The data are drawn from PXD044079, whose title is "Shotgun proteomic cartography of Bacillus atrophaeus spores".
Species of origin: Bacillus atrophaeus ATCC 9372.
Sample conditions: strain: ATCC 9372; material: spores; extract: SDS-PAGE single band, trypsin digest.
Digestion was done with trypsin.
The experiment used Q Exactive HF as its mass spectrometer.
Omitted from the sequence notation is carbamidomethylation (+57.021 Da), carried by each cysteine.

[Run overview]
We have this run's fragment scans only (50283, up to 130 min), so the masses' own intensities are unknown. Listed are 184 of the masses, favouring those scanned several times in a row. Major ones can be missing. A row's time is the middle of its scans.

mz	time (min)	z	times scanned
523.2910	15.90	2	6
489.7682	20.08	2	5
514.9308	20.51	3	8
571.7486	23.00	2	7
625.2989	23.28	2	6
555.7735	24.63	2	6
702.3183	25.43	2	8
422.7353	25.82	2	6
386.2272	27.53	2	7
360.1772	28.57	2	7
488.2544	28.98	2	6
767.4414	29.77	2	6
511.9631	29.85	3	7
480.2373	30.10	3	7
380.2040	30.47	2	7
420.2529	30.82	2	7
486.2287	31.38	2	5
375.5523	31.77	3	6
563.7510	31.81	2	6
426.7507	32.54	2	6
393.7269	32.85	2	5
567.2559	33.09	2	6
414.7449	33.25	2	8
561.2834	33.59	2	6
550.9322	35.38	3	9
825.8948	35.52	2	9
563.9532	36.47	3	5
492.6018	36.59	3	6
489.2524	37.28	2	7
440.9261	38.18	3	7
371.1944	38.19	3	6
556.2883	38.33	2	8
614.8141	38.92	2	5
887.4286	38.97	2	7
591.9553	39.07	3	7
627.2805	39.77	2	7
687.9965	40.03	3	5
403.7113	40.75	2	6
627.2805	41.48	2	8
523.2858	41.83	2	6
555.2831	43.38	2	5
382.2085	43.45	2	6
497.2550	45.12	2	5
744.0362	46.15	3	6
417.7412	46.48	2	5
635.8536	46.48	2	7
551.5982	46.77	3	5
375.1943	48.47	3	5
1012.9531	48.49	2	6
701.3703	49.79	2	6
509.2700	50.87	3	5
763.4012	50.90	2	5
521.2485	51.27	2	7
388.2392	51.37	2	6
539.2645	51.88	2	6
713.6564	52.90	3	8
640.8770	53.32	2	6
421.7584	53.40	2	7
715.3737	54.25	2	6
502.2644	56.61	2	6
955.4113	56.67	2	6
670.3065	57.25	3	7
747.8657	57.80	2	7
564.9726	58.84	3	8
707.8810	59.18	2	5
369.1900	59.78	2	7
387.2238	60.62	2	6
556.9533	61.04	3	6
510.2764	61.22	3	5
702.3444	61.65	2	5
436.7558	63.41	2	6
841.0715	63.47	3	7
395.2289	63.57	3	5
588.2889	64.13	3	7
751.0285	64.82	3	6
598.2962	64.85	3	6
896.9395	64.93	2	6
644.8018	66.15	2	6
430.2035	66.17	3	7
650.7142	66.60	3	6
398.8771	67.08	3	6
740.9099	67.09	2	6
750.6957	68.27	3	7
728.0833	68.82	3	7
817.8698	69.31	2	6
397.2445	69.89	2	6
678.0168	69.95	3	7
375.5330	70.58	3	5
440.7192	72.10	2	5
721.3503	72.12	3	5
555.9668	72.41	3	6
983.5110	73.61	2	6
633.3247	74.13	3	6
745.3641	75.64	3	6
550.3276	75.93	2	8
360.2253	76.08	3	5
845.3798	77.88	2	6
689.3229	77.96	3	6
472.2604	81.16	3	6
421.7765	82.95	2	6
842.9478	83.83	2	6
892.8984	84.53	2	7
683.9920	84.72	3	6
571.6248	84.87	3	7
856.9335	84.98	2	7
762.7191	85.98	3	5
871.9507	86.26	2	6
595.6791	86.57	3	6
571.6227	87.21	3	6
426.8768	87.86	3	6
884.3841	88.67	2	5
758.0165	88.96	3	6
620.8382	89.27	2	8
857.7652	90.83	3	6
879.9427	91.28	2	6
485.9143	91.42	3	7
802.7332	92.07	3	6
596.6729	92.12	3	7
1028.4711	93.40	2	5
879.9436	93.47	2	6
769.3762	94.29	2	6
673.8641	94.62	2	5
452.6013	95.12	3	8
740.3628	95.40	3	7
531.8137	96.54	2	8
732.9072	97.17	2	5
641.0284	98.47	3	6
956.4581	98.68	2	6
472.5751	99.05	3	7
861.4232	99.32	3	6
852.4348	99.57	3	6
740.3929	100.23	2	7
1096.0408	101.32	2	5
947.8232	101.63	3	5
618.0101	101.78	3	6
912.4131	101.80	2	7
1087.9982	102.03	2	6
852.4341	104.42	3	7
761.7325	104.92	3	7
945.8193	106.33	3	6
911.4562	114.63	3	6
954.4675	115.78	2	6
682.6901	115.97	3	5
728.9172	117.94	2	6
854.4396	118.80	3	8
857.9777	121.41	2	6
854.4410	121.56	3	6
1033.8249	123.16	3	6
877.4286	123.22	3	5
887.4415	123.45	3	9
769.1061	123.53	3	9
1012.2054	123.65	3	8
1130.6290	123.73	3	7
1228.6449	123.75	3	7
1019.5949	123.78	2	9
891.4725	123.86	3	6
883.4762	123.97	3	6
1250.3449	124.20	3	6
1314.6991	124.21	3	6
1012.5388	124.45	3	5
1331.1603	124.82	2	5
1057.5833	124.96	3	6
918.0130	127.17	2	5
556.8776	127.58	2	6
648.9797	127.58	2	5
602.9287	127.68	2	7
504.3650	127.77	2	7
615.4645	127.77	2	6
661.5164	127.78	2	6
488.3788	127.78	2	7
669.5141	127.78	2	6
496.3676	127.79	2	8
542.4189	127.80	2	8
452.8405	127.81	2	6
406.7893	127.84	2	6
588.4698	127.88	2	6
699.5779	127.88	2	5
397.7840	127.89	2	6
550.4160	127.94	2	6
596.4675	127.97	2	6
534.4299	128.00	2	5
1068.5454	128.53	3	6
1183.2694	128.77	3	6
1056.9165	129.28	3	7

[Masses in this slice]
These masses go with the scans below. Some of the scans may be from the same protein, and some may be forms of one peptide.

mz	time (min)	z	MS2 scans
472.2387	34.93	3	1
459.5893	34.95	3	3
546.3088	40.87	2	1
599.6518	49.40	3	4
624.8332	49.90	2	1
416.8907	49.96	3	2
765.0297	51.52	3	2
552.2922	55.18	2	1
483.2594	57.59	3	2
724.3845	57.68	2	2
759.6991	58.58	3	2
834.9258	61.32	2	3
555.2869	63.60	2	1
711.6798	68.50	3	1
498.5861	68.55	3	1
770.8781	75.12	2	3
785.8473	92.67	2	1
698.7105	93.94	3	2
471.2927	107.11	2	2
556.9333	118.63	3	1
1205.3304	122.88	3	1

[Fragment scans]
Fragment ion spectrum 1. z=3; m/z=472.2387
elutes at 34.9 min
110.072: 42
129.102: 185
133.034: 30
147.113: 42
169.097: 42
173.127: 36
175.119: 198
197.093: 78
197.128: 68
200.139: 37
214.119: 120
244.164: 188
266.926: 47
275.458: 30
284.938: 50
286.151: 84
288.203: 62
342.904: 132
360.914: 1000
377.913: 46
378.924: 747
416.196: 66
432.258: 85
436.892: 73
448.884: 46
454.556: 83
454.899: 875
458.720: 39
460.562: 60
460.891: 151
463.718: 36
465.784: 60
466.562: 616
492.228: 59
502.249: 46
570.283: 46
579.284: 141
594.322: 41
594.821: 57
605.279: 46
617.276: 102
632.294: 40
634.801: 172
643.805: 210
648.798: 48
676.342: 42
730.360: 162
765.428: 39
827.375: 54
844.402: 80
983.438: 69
Ions assigned:
- y1, 175.119
- y2-H2O, 286.151
- y3, 432.258
- precursor-NH3^3, 466.562
- b8^2, 492.228
- y9-H2O^2, 570.283
- y9^2, 579.284
- y10-H2O^2, 634.801
- y10^2, 643.805
- b8, 983.438
Rank 1: KEIQGFIEKER and a calcium ion in place of two protons (+37.947 Da), position not fixed by the fragments (0.90)

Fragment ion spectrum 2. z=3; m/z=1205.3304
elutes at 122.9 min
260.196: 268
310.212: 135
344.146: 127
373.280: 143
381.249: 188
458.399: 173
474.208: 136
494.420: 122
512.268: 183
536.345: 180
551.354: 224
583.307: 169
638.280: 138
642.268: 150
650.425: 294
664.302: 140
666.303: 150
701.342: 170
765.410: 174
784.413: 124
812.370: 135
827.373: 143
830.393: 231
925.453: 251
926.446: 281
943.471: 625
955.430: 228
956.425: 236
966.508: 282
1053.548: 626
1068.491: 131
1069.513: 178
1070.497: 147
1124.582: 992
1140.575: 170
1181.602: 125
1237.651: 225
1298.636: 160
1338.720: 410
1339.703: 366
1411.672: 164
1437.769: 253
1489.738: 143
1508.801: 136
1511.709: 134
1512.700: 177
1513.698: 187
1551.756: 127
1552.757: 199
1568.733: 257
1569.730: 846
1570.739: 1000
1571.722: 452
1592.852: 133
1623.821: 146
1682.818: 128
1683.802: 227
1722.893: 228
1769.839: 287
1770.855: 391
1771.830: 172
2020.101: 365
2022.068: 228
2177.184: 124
Ions assigned:
- y2, 260.196
- int. IPV, 310.212
- y3, 373.280
- int. LGIP, 381.249
- int. PTVVD, 512.268
- y4, 536.345
- int. PVIAIG, 551.354
- int. PTVVDA, 583.307
- b6-H2O, 642.268
- b8-H2O, 812.370
- b8, 830.393
- b9-H2O, 925.453
- b9-NH3, 926.446
- b9, 943.471
- y8, 966.508
- y9, 1053.548
- y10, 1124.582
- y11, 1237.651
- y12, 1338.720
- y13, 1437.769
- y14, 1508.801
- y15, 1623.821
- y16, 1722.893
- y19, 2020.101
Rank 1: ELSNDTLGIPVIAIGVPTVVDAVTIASDTVDYILK with an M+2 precursor (0.90)

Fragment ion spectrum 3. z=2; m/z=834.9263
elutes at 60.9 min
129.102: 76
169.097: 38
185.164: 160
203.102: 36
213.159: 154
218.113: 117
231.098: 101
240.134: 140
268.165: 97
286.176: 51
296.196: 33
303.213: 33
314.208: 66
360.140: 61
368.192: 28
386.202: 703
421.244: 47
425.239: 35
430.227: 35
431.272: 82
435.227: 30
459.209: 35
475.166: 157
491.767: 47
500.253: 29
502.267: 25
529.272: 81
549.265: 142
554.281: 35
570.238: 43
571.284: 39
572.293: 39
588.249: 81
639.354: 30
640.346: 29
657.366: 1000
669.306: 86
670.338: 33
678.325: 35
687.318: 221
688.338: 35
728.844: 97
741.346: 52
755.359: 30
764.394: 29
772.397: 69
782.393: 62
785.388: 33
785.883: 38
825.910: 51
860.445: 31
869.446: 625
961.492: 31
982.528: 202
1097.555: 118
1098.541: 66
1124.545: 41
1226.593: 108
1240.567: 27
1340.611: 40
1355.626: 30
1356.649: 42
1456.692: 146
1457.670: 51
Ions assigned:
- y1-H2O, 129.102
- a2, 185.164
- int. TE-CO, 203.102
- b2, 213.159
- int. TE, 231.098
- b3-H2O, 296.196
- y2, 303.213
- b3, 314.208
- int. TEE, 360.140
- b4-H2O, 425.239
- y3, 431.272
- y7^2, 435.227
- int. TEED, 475.166
- y8^2, 491.767
- b5-H2O, 554.281
- b5, 572.293
- y5-H2O, 639.354
- y5-NH3, 640.346
- y5, 657.366
- b6-H2O, 669.306
- y11^2, 678.325
- b6, 687.318
- y12^2, 728.844
- y6-NH3, 755.359
- y6, 772.397
- b7-H2O, 782.393
- y13^2, 785.388
- y13^2 M+1, 785.883
- precursor-H2O^2, 825.910
- y7, 869.446
- y8, 982.528
- y9, 1097.555
- y10, 1226.593
- y12, 1456.692
Rank 1: VLTEEDLPDPEQRK (0.99)

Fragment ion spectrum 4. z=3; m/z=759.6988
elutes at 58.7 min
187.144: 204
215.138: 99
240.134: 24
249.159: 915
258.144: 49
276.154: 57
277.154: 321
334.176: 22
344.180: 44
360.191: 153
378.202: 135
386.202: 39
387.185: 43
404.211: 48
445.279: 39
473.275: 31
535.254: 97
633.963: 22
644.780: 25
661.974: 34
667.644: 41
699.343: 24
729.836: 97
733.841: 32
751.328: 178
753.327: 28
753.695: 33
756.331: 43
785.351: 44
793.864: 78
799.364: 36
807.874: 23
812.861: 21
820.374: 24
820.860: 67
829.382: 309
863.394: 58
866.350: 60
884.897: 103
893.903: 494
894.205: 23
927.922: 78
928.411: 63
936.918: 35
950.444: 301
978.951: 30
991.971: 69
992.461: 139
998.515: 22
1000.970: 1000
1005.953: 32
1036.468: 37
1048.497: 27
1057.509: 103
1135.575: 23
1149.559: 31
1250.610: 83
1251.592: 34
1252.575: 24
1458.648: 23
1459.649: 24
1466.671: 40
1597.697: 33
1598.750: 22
Ions assigned:
- int. LT-CO, 187.144
- int. LT, 215.138
- a2, 249.159
- y2-H2O, 258.144
- y2, 276.154
- b2, 277.154
- int. TIE, 344.180
- b3-H2O, 360.191
- b3, 378.202
- y3-H2O, 386.202
- y3-NH3, 387.185
- y3, 404.211
- b4-H2O, 473.275
- y4, 535.254
- y16^3, 633.963
- y10^2, 644.780
- y17^3, 667.644
- y12^2, 729.836
- y6, 751.328
- precursor-H2O^3, 753.695
- y13-NH3^2, 785.351
- y13^2, 793.864
- y14-H2O^2, 820.374
- y14^2, 829.382
- y7, 866.350
- y15-H2O^2, 884.897
- y15^2, 893.903
- y16^2, 950.444
- y17-H2O^2, 991.971
- b17-H2O^2, 992.461
- y17^2, 1000.970
- y18-H2O^2, 1048.497
- y18^2, 1057.509
- y12, 1458.648
- y12 M+1, 1459.649
Rank 1: YLTIEAQGIREHDSEMQEK (0.99)

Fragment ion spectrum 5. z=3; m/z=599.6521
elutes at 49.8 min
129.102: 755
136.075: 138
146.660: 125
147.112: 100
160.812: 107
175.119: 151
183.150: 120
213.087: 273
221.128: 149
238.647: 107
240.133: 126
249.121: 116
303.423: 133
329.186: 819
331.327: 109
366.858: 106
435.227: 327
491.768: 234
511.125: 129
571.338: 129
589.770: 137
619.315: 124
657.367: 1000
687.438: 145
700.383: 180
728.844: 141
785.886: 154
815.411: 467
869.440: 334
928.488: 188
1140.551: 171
Compared with scan 3, the neutral mass is about 128.10 Da heavier. Recurring here: that scan's y5, y7, y7^2, y8^2 and y12^2. Moved by the same mass: that scan's b5 to 700.383 (b6 here), b6 to 815.411 (b7 here).
Ions assigned:
- y1-H2O, 129.102
- y1, 147.112
- int. PD, 213.087
- y5^2, 329.186
- y7^2, 435.227
- y8^2, 491.768
- b5, 571.338
- b11^2, 619.315
- y5, 657.367
- b6, 700.383
- y12^2, 728.844
- b7, 815.411
- y7, 869.440
- b8, 928.488
- b10, 1140.551
Rank 1: KVLTEEDLPDPEQRK (0.99)

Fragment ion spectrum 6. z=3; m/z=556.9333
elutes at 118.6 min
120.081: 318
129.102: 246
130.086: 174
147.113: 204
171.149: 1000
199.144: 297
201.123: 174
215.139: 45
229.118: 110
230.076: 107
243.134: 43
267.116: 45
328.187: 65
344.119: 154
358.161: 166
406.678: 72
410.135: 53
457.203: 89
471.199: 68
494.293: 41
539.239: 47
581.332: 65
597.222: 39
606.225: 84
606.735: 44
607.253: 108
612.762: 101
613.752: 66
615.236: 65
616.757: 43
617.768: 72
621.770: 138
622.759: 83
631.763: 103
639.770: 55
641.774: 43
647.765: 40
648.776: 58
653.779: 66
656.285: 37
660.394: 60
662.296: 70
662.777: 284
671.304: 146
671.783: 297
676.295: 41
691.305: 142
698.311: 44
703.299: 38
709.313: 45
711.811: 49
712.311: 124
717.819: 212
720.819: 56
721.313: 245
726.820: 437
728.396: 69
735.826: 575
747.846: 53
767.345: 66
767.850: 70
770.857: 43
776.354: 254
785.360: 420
Ions assigned:
- imm F, 120.081
- y1-H2O, 129.102
- y1-NH3, 130.086
- y1, 147.113
- a2, 171.149
- b2, 199.144
- int. VE-CO, 201.123
- int. VE, 229.118
- b3, 328.187
- y4, 494.293
- y5, 581.332
- y10-H2O^2, 612.762
- y10^2, 621.770
- y11-H2O^2, 662.296
- y11^2, 671.304
- y12-H2O^2, 726.820
- y6, 728.396
- y12^2, 735.826
- y13-H2O^2, 776.354
- y13^2, 785.360
Rank 1: VVEVFAEEFSSFLK + a calcium ion in place of two protons (+37.947 Da) (site open) (0.90)

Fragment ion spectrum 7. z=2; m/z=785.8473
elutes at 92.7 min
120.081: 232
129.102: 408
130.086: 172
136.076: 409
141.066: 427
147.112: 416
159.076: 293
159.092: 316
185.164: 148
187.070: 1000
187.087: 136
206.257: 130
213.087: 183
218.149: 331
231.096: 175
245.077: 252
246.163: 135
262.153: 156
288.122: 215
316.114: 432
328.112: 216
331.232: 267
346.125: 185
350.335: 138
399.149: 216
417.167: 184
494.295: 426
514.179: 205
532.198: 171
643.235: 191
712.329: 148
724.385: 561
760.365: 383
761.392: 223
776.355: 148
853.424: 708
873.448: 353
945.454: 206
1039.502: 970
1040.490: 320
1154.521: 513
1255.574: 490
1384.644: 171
Ions assigned:
- y1-H2O, 129.102
- y1-NH3, 130.086
- imm Y, 136.076
- y1, 147.112
- a2, 159.076
- imm W, 159.092
- b2, 187.070
- int. ET-H2O, 213.087
- y2, 218.149
- int. ET, 231.096
- int. DE, 245.077
- a3, 288.122
- b3, 316.114
- int. DET-H2O, 328.112
- y3, 331.232
- int. DET, 346.125
- b4-H2O, 399.149
- b4, 417.167
- y4, 494.295
- b5-H2O, 514.179
- int. ETDW, 532.198
- y6, 724.385
- y7, 853.424
- y8, 1039.502
- y9, 1154.521
- y10, 1255.574
- y11, 1384.644
Rank 1: ADETDWETEYLAK (0.99)

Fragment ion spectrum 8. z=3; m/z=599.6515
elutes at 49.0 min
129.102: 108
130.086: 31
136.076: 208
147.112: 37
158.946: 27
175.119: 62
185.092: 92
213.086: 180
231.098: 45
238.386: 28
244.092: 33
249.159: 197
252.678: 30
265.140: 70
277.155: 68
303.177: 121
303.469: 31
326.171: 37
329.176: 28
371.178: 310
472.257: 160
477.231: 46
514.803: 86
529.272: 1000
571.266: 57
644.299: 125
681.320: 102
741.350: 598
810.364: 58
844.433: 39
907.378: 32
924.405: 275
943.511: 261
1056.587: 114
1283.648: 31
Ions assigned:
- b2^2, 129.102
- y1, 175.119
- int. PD-CO, 185.092
- int. PD, 213.086
- int. TE, 231.098
- y4^2, 265.140
- y2, 303.177
- int. DLP, 326.171
- y6^2, 371.178
- b8^2, 472.257
- y4, 529.272
- y5, 644.299
- y6, 741.350
- b8, 943.511
- b9, 1056.587
Rank 1: KKVLTEEDLPDPEQR (0.99)

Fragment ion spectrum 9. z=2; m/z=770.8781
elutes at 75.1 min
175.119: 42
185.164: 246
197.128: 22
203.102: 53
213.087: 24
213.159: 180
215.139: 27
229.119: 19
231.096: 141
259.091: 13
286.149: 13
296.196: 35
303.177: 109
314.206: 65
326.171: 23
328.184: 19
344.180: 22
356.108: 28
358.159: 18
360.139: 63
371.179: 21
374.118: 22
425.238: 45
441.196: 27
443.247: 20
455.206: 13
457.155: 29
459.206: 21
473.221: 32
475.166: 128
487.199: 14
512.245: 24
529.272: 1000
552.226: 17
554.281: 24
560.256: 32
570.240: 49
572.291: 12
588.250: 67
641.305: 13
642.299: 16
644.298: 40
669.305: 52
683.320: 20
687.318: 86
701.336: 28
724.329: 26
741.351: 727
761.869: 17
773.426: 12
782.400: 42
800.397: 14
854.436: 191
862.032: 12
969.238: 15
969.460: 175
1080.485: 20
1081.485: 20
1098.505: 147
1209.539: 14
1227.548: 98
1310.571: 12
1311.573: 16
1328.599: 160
Compared with scan 3, this peptide measures about 128.10 Da lighter. Shared peaks include scan 3's b2, b3, b5 and b6. Moved by the same mass: scan 3's y2 to 175.119 (y1 here), y3 to 303.177 (y2 here), y5 to 529.272 (y4 here), y6 to 644.298 (y5 here), y7 to 741.351 (y6 here).
Ions assigned:
- y1, 175.119
- a2, 185.164
- int. LT-H2O, 197.128
- int. TE-CO, 203.102
- int. PD, 213.087
- b2, 213.159
- int. LT, 215.139
- int. DL, 229.119
- int. TE, 231.096
- int. EE, 259.091
- y2-NH3, 286.149
- b3-H2O, 296.196
- y2, 303.177
- b3, 314.206
- int. DLP, 326.171
- int. LTE, 344.180
- int. EED-H2O, 356.108
- int. EDL, 358.159
- int. TEE, 360.139
- y6^2, 371.179
- int. EED, 374.118
- b4-H2O, 425.238
- int. DLPD, 441.196
- b4, 443.247
- int. LTEE, 473.221
- int. TEED, 475.166
- int. EEDL, 487.199
- y4-NH3, 512.245
- y4, 529.272
- b5-H2O, 554.281
- b5, 572.291
- y5, 644.298
- b6-H2O, 669.305
- b6, 687.318
- y6-NH3, 724.329
- y6, 741.351
- precursor-H2O^2, 761.869
- b7, 800.397
- y7, 854.436
- y8, 969.460
- y9-H2O, 1080.485
- y9-NH3, 1081.485
- y9, 1098.505
- y10-H2O, 1209.539
- y10, 1227.548
- y11-H2O, 1310.571
- y11-NH3, 1311.573
- y11, 1328.599
Rank 1: VLTEEDLPDPEQR (0.99)

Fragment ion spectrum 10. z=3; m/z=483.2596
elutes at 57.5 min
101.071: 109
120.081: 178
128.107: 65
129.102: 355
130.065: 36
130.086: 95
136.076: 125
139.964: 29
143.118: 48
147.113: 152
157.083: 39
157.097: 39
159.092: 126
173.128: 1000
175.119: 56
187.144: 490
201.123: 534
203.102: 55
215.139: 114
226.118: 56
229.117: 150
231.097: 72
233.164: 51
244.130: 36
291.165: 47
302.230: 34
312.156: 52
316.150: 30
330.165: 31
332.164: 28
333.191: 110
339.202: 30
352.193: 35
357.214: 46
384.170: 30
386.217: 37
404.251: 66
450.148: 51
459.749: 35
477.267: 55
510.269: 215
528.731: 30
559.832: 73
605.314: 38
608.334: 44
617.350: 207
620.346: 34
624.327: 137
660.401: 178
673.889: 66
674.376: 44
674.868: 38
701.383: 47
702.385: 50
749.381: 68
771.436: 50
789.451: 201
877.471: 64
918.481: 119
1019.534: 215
Ions assigned:
- y1-H2O, 129.102
- y1-NH3, 130.086
- y1, 147.113
- a2, 173.128
- int. IT-CO, 187.144
- b2, 201.123
- int. TE-CO, 203.102
- int. IT, 215.139
- int. DI, 229.117
- int. TE, 231.097
- y3, 291.165
- int. DIT-H2O, 312.156
- b3, 316.150
- int. DIT, 330.165
- y8-H2O^2, 386.217
- y4, 404.251
- y9^2, 459.749
- y10^2, 510.269
- y12^2, 624.327
- y7, 660.401
- y8-H2O, 771.436
- y8, 789.451
- y9, 918.481
- y10, 1019.534
Rank 1: TVDITEEGAKLSGK (0.99)

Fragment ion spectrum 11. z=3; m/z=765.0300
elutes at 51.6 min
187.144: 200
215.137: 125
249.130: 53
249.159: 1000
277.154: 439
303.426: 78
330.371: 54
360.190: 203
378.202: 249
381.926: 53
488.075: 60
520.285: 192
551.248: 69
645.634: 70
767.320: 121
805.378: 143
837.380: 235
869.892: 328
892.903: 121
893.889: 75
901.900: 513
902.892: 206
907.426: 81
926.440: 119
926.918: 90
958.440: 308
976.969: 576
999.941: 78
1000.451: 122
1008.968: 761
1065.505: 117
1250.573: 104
Compared with scan 4, the neutral mass is about 15.99 Da heavier. Recurring here: scan 4's b2 and b3. Shifted by that mass, divided by the ion's charge: scan 4's y4 to 551.248, y6 to 767.320, y14^2 to 837.380, y15^2 to 901.900, y16^2 to 958.440.
Ions assigned:
- int. LT-CO, 187.144
- int. LT, 215.137
- a2, 249.159
- b2, 277.154
- b3-H2O, 360.190
- b3, 378.202
- y4, 551.248
- y6, 767.320
- y14-CH4SO^2, 805.378
- y14^2, 837.380
- y15-H2O^2, 892.903
- y15^2, 901.900
- y16-CH4SO^2, 926.440
- y16^2, 958.440
- y17-CH4SO^2, 976.969
- y17^2, 1008.968
- y18^2, 1065.505
Rank 1: YLTIEAQGIREHDSEM(ox)QEK (0.90)

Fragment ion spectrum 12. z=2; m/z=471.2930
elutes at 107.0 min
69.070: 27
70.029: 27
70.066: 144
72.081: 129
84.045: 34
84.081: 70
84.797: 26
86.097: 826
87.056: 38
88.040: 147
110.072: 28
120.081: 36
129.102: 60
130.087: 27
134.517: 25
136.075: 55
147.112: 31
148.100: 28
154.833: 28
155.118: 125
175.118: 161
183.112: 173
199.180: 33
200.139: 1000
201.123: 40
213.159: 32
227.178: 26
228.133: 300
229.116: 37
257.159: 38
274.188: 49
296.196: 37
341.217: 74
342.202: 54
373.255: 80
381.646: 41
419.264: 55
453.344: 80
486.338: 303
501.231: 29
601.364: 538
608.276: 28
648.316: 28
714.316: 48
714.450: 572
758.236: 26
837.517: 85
Ions assigned:
- imm V, 72.081
- imm L/I, 86.097
- a1, 87.056
- imm D, 88.040
- y1, 175.118
- a2, 200.139
- int. ID-CO, 201.123
- int. LV, 213.159
- b2, 228.133
- int. ID, 229.116
- y2-NH3, 257.159
- y2, 274.188
- b3, 341.217
- int. LID, 342.202
- y3, 373.255
- y4, 486.338
- y5, 601.364
- y6, 714.450
Rank 1: NLIDLVVR (0.99)

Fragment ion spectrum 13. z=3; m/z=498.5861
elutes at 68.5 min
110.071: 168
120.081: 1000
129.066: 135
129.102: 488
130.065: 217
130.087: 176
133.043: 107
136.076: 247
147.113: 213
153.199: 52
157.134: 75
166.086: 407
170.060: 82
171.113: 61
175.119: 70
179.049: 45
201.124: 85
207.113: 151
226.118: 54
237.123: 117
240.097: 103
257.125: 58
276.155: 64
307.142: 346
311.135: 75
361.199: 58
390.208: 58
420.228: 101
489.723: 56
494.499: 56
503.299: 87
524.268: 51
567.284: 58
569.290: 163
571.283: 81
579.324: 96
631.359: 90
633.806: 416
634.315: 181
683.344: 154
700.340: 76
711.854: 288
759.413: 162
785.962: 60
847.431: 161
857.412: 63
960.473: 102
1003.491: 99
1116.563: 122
Ions assigned:
- imm F, 120.081
- b2, 129.066
- y1-H2O, 129.102
- y1-NH3, 130.087
- imm C(cam), 133.043
- y1, 147.113
- y2, 307.142
- y3, 420.228
- y9^2, 569.290
- y10^2, 633.806
- y11^2, 683.344
- y12^2, 711.854
Rank 1: AGVEIRGDEFICK (0.99)

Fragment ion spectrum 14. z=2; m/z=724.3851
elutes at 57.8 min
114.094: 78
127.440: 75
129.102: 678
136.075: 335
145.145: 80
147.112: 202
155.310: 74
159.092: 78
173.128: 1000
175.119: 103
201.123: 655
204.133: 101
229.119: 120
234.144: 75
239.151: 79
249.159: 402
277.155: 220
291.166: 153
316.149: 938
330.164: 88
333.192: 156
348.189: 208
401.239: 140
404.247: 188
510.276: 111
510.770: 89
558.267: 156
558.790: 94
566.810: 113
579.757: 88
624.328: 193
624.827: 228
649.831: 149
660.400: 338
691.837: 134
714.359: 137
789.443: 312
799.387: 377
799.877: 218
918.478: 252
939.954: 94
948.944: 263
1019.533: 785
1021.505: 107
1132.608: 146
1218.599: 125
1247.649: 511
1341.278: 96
Same neutral mass as scan 10, at another charge and at about the same time. Recurring here: scan 10's y3, y4, y7, y8, y9, y10, y10^2 and y12^2.
Ions assigned:
- y1-H2O, 129.102
- y1, 147.112
- a2, 173.128
- b2, 201.123
- y2, 204.133
- int. DI, 229.119
- y3, 291.166
- b3, 316.149
- int. DIT, 330.164
- y4, 404.247
- y10^2, 510.276
- y11^2, 566.810
- y12^2, 624.328
- y12^2 M+1, 624.827
- y7, 660.400
- y8, 789.443
- y9, 918.478
- y10, 1019.533
- y11, 1132.608
- y12, 1247.649
Rank 1: TVDITEEGAKLSGK (0.99)

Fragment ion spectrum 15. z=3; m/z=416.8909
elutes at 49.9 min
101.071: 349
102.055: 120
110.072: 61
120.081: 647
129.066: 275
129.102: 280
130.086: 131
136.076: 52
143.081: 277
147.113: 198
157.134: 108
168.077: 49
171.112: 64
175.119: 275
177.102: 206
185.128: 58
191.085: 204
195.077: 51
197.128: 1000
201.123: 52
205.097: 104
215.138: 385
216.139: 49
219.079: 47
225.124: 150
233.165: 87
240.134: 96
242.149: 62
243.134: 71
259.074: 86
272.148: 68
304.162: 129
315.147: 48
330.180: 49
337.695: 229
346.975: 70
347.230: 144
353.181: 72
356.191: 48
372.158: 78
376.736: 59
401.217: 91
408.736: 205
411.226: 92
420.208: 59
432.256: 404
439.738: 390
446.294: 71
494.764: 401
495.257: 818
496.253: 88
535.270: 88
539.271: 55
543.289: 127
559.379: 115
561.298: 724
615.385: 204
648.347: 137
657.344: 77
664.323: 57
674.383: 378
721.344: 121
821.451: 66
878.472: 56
Ions assigned:
- imm Q, 101.071
- a1, 102.055
- imm F, 120.081
- y1, 175.119
- int. GF-CO, 177.102
- int. GF, 205.097
- a2, 215.138
- b2-H2O, 225.124
- int. IQ, 242.149
- b2, 243.134
- y4-H2O^2, 272.148
- y2, 304.162
- y5^2, 337.695
- b3-H2O, 353.181
- y6^2, 411.226
- y3, 432.256
- y7^2, 439.738
- y8-H2O^2, 494.764
- y8-NH3^2, 495.257
- y4-H2O, 543.289
- y4, 561.298
- y5, 674.383
- y6, 821.451
- y7, 878.472
Rank 1: EIQGFIEKER (0.99)

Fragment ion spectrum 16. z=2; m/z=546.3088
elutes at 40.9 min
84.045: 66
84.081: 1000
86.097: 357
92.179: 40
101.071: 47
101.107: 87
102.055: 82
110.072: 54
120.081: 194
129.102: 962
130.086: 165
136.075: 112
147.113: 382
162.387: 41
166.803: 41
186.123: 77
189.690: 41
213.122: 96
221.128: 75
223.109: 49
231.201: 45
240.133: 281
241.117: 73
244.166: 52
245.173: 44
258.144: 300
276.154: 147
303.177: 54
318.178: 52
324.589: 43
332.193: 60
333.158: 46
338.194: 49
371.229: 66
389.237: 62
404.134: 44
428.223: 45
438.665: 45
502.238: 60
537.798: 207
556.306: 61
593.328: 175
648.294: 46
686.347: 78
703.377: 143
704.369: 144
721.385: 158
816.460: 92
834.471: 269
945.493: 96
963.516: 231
Ions assigned:
- imm E-H2O, 84.045
- imm K-NH3, 84.081
- imm L/I, 86.097
- imm Q, 101.071
- a1, 101.107
- imm E, 102.055
- imm F, 120.081
- y1-H2O, 129.102
- y1-NH3, 130.086
- y1, 147.113
- b2-H2O, 240.133
- b2-NH3, 241.117
- b2, 258.144
- y2, 276.154
- int. GFI, 318.178
- int. QGF, 333.158
- b3, 371.229
- y3, 389.237
- precursor-NH3^2, 537.798
- b5, 556.306
- y5, 593.328
- b6-NH3, 686.347
- b6, 703.377
- y6-NH3, 704.369
- y6, 721.385
- b7, 816.460
- y7, 834.471
- b8, 945.493
- y8, 963.516
Rank 1: KEIQGFIEK (0.99)

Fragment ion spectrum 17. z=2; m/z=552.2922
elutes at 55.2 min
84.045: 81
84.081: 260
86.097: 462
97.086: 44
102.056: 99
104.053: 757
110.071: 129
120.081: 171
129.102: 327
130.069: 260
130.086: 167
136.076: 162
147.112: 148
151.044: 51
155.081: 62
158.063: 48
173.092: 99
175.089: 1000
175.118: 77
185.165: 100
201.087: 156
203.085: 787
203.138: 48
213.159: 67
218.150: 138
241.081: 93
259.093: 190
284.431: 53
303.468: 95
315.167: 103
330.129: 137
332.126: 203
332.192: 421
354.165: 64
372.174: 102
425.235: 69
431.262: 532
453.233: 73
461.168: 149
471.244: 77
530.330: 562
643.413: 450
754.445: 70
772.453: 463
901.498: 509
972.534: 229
Ions assigned:
- imm E-H2O, 84.045
- imm K-NH3, 84.081
- imm L/I, 86.097
- imm E, 102.056
- imm M, 104.053
- y1-H2O, 129.102
- y1-NH3, 130.086
- y1, 147.112
- int. AE-CO, 173.092
- a2, 175.089
- int. IV-CO, 185.165
- int. AE, 201.087
- b2, 203.085
- int. IV, 213.159
- y2, 218.150
- int. EE-H2O, 241.081
- int. EE, 259.093
- y3-NH3, 315.167
- int. AEE, 330.129
- b3, 332.126
- y3, 332.192
- int. EEI-H2O, 354.165
- int. EEI, 372.174
- y4, 431.262
- b4, 461.168
- int. EEIV, 471.244
- y5, 530.330
- y6, 643.413
- y7-H2O, 754.445
- y7, 772.453
- y8, 901.498
- y9, 972.534
Rank 1: MAEEIVVNAK (0.99)

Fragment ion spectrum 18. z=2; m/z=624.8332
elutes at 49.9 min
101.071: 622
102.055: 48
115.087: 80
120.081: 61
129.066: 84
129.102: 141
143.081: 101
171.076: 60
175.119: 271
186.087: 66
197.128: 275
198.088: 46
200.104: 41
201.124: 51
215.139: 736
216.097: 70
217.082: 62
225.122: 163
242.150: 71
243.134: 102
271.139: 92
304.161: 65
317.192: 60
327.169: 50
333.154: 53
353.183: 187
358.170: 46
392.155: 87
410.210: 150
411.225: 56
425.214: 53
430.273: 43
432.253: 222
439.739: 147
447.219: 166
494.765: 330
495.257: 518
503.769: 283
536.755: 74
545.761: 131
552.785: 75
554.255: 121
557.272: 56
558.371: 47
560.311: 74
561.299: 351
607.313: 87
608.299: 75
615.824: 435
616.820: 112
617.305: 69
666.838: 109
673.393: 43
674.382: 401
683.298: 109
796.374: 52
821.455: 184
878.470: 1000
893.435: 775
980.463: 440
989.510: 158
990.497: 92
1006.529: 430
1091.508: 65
The same neutral mass as scan 15, at another charge and at about the same time. Recurring here: that scan's y2, y3, y4, y5, y6, y6^2, y7 and y7^2.
Ions assigned:
- imm Q, 101.071
- a1, 102.055
- imm F, 120.081
- y1, 175.119
- int. QG, 186.087
- a2, 215.139
- b2-H2O, 225.122
- int. IQ, 242.150
- b2, 243.134
- y2, 304.161
- int. QGF, 333.154
- b3-H2O, 353.183
- y6^2, 411.225
- y3, 432.253
- y7^2, 439.739
- int. GFIE, 447.219
- y8-H2O^2, 494.765
- y8-NH3^2, 495.257
- y8^2, 503.769
- b5-H2O, 557.272
- y9^2, 560.311
- y4, 561.299
- precursor-H2O^2, 615.824
- y5, 674.382
- y6, 821.455
- y7, 878.470
- y8-NH3, 989.510
- y8, 1006.529
Rank 1: EIQGFIEKER (0.99)
Further peaks fit a co-eluting peptide: AAQSPLEESYR [z=2] - b2 143.081, b3 271.139, b4 358.170, y3 425.214, y4 554.255, y5 683.298, y7 893.435, y8 980.463

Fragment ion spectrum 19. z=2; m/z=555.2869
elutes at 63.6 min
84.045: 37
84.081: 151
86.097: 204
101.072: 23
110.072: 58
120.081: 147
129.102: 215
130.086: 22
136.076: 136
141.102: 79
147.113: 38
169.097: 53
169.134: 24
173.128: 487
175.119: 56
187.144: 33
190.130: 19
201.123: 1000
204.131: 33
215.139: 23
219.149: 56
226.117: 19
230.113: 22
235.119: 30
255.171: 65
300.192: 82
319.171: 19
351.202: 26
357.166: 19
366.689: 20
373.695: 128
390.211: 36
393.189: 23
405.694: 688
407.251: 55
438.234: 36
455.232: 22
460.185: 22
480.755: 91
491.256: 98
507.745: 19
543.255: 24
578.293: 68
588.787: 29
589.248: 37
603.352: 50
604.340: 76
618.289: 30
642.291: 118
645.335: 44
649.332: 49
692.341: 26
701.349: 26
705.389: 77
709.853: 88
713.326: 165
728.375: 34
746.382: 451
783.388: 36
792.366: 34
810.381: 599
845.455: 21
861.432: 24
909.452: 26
Ions assigned:
- imm K-NH3, 84.081
- imm L/I, 86.097
- imm F, 120.081
- y1-H2O, 129.102
- y1-NH3, 130.086
- int. PA-CO, 141.102
- y1, 147.113
- int. PA, 169.097
- a2, 173.128
- b2, 201.123
- y2, 204.131
- int. PAG, 226.117
- b3, 300.192
- y3, 351.202
- y7^2, 357.166
- y8-CH4SO^2, 373.695
- y8^2, 405.694
- y4, 438.234
- y9^2, 455.232
- int. PAGM(ox)S, 460.185
- y6-CH4SO, 578.293
- y6, 642.291
- y7-CH4SO, 649.332
- y7, 713.326
- y8-CH4SO, 746.382
- y8-H2O, 792.366
- y8, 810.381
- y9-CH4SO, 845.455
- y9, 909.452
Rank 1: SLVPAGM(ox)SFGK (0.99)
Further peaks fit a co-eluting peptide: FGLKGNDQVTLTASGR [z=3] - y1 175.119, y3 319.171, y4 390.211, y5 491.256, y6 604.340, y7 705.389

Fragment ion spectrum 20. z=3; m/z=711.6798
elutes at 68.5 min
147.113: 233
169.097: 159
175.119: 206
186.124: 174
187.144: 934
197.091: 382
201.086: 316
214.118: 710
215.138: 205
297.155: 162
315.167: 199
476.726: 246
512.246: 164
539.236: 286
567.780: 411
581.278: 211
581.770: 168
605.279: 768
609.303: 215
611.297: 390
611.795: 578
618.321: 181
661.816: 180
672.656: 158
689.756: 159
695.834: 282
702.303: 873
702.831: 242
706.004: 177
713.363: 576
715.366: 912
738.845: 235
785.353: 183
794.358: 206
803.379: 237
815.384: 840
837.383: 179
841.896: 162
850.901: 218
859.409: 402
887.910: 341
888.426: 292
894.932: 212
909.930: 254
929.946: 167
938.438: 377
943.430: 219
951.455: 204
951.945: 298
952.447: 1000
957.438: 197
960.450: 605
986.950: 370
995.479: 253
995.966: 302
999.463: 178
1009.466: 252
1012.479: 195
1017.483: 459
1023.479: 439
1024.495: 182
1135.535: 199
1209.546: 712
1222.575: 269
Ions assigned:
- y1, 147.113
- a2, 186.124
- b2-NH3, 197.091
- b2, 214.118
- b3-H2O, 297.155
- b3, 315.167
- y7, 618.321
- precursor-NH3^3, 706.004
- y8, 715.366
- y15^2, 738.845
- y16-NH3^2, 794.358
- y17-NH3^2, 850.901
- y17^2, 859.409
- y18^2, 909.930
- y19-H2O^2, 951.455
- y19-NH3^2, 951.945
- y19^2, 960.450
- y20^2, 1017.483
Rank 1: VNTTIQISDTGIHPGSGVGNK and a calcium ion in place of two protons (+37.947 Da), position not fixed by the fragments (0.40)

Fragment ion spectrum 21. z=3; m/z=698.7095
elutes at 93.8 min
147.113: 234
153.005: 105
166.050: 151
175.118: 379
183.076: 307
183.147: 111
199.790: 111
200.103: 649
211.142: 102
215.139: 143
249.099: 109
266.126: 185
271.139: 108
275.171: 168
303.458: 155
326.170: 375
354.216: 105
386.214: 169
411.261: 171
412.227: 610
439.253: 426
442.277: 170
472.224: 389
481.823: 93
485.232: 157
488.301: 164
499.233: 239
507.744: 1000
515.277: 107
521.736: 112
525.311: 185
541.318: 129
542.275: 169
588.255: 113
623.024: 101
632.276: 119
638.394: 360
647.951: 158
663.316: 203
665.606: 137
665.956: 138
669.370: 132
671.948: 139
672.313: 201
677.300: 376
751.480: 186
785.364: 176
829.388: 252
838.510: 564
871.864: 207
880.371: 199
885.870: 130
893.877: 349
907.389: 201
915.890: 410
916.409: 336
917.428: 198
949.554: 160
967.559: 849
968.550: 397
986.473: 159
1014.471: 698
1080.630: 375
Ions assigned:
- y1, 147.113
- int. HQ, 266.126
- y2, 275.171
- b3, 386.214
- y3, 412.227
- b8^2, 472.224
- b9-NH3^2, 499.233
- b9^2, 507.744
- y4, 525.311
- y5, 638.394
- b12-H2O^2, 663.316
- b6, 669.370
- b12^2, 672.313
- y6, 751.480
- b7, 829.388
- y7, 838.510
- y8-H2O, 949.554
- y8, 967.559
- a9, 986.473
- b9, 1014.471
- y9, 1080.630
Rank 1: TQRPSVCNAIESLLIHQK (0.99)

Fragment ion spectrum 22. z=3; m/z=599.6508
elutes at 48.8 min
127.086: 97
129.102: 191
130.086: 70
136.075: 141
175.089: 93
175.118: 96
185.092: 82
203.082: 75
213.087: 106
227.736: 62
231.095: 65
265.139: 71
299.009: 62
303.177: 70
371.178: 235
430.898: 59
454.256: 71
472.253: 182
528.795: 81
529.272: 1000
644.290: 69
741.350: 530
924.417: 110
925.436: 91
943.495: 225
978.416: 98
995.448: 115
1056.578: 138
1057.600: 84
The same precursor as scan 8 and at about the same time. Shared peaks include that scan's b9, y1, y2, y4, y4^2, y5, y6 and y6^2.
Ions assigned:
- b2^2, 129.102
- y1, 175.118
- int. PD-CO, 185.092
- int. PD, 213.087
- int. TE, 231.095
- y4^2, 265.139
- y2, 303.177
- y6^2, 371.178
- b8^2, 472.253
- b9^2, 528.795
- y4, 529.272
- y5, 644.290
- y6, 741.350
- b8, 943.495
- b9, 1056.578
Rank 1: KKVLTEEDLPDPEQR (0.99)

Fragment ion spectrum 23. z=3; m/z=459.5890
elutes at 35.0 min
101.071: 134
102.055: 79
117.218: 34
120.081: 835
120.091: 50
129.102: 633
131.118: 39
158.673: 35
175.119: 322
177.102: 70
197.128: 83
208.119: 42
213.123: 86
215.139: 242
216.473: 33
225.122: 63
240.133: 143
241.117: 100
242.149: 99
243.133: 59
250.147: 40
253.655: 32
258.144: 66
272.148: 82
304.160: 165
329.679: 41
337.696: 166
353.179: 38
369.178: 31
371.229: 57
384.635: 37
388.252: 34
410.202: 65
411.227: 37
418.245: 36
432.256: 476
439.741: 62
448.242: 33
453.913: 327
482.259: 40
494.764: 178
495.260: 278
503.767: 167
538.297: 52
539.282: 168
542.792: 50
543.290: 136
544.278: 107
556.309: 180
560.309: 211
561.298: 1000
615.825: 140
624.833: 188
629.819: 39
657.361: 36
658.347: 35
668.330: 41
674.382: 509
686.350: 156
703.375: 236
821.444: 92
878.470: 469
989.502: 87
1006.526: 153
Relative to scan 1, this peptide measures about 37.95 Da lighter. Recurring here: scan 1's y1 and y3. Shifted by that mass, divided by the ion's charge: that scan's y9^2 to 560.309, y10^2 to 624.833.
Ions assigned:
- imm Q, 101.071
- imm E, 102.055
- imm F, 120.081
- y1, 175.119
- y3-NH3^2, 208.119
- int. EI-CO, 215.139
- int. EI-H2O, 225.122
- b2-H2O, 240.133
- b2-NH3, 241.117
- int. IQ, 242.149
- int. EI, 243.133
- b4^2, 250.147
- b2, 258.144
- y4-H2O^2, 272.148
- y2, 304.160
- y5^2, 337.696
- b3, 371.229
- y6^2, 411.227
- y3, 432.256
- y7^2, 439.741
- precursor-NH3^3, 453.913
- b4-NH3, 482.259
- y8-H2O^2, 494.764
- y8-NH3^2, 495.260
- y8^2, 503.767
- b5-H2O, 538.297
- b5-NH3, 539.282
- y4-H2O, 543.290
- y4-NH3, 544.278
- b5, 556.309
- y9^2, 560.309
- y4, 561.298
- y10-H2O^2, 615.825
- y10^2, 624.833
- y5-NH3, 657.361
- y5, 674.382
- b6-NH3, 686.350
- b6, 703.375
- y6, 821.444
- y7, 878.470
- y8-NH3, 989.502
- y8, 1006.526
Rank 1: KEIQGFIEKER (0.99)

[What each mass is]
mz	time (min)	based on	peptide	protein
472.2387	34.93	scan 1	KEIQGFIEKER with a calcium ion in place of two protons (+37.947 Da); the site is not settled	gpr
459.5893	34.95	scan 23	KEIQGFIEKER	gpr
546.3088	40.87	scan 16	KEIQGFIEK	gpr
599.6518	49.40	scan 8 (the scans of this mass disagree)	KKVLTEEDLPDPEQR	gpr
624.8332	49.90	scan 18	EIQGFIEKER	gpr
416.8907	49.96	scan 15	EIQGFIEKER	gpr
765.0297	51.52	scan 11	YLTIEAQGIREHDSEM(ox)QEK	gpr
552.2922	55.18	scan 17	MAEEIVVNAK	proA
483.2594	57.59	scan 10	TVDITEEGAKLSGK	gpr
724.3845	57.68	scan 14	TVDITEEGAKLSGK	gpr
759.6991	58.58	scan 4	YLTIEAQGIREHDSEMQEK	gpr
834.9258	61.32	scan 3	VLTEEDLPDPEQRK	gpr
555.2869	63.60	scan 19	SLVPAGM(ox)SFGK	gpr
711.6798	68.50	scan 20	VNTTIQISDTGIHPGSGVGNK and a calcium ion in place of two protons (+37.947 Da), position not fixed by the fragments (only a guess)	gpr, if the peptide is right
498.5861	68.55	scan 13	AGVEIRGDEFICK	proA
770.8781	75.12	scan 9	VLTEEDLPDPEQR	gpr
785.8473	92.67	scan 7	ADETDWETEYLAK	proA
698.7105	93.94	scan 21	TQRPSVCNAIESLLIHQK	proA
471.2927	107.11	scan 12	NLIDLVVR	proA
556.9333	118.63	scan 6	VVEVFAEEFSSFLK with a calcium ion in place of two protons (+37.947 Da) (unlocalised)	gpr
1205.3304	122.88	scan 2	ELSNDTLGIPVIAIGVPTVVDAVTIASDTVDYILK with an M+2 precursor	gpr

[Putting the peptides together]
- Scans 1, 2, 3, 4, 5, 6, 8, 9, 10, 11, 14, 15, 16, 18, 19, 22 and 23: 12 peptides of Germination protease (gpr, A0ABM5LZ34). These scans cover residues 33-43, 52-65, 70-102, 224-258 and 272-298 of its 367 residues. Scan 20 may belong here too.
- Scans 7, 12, 13, 17 and 21: 5 peptides of Gamma-glutamyl phosphate reductase (proA, A0ABM5LVA7). These scans cover residues 206-213, 239-266, 282-294 and 302-314 of its 415 residues.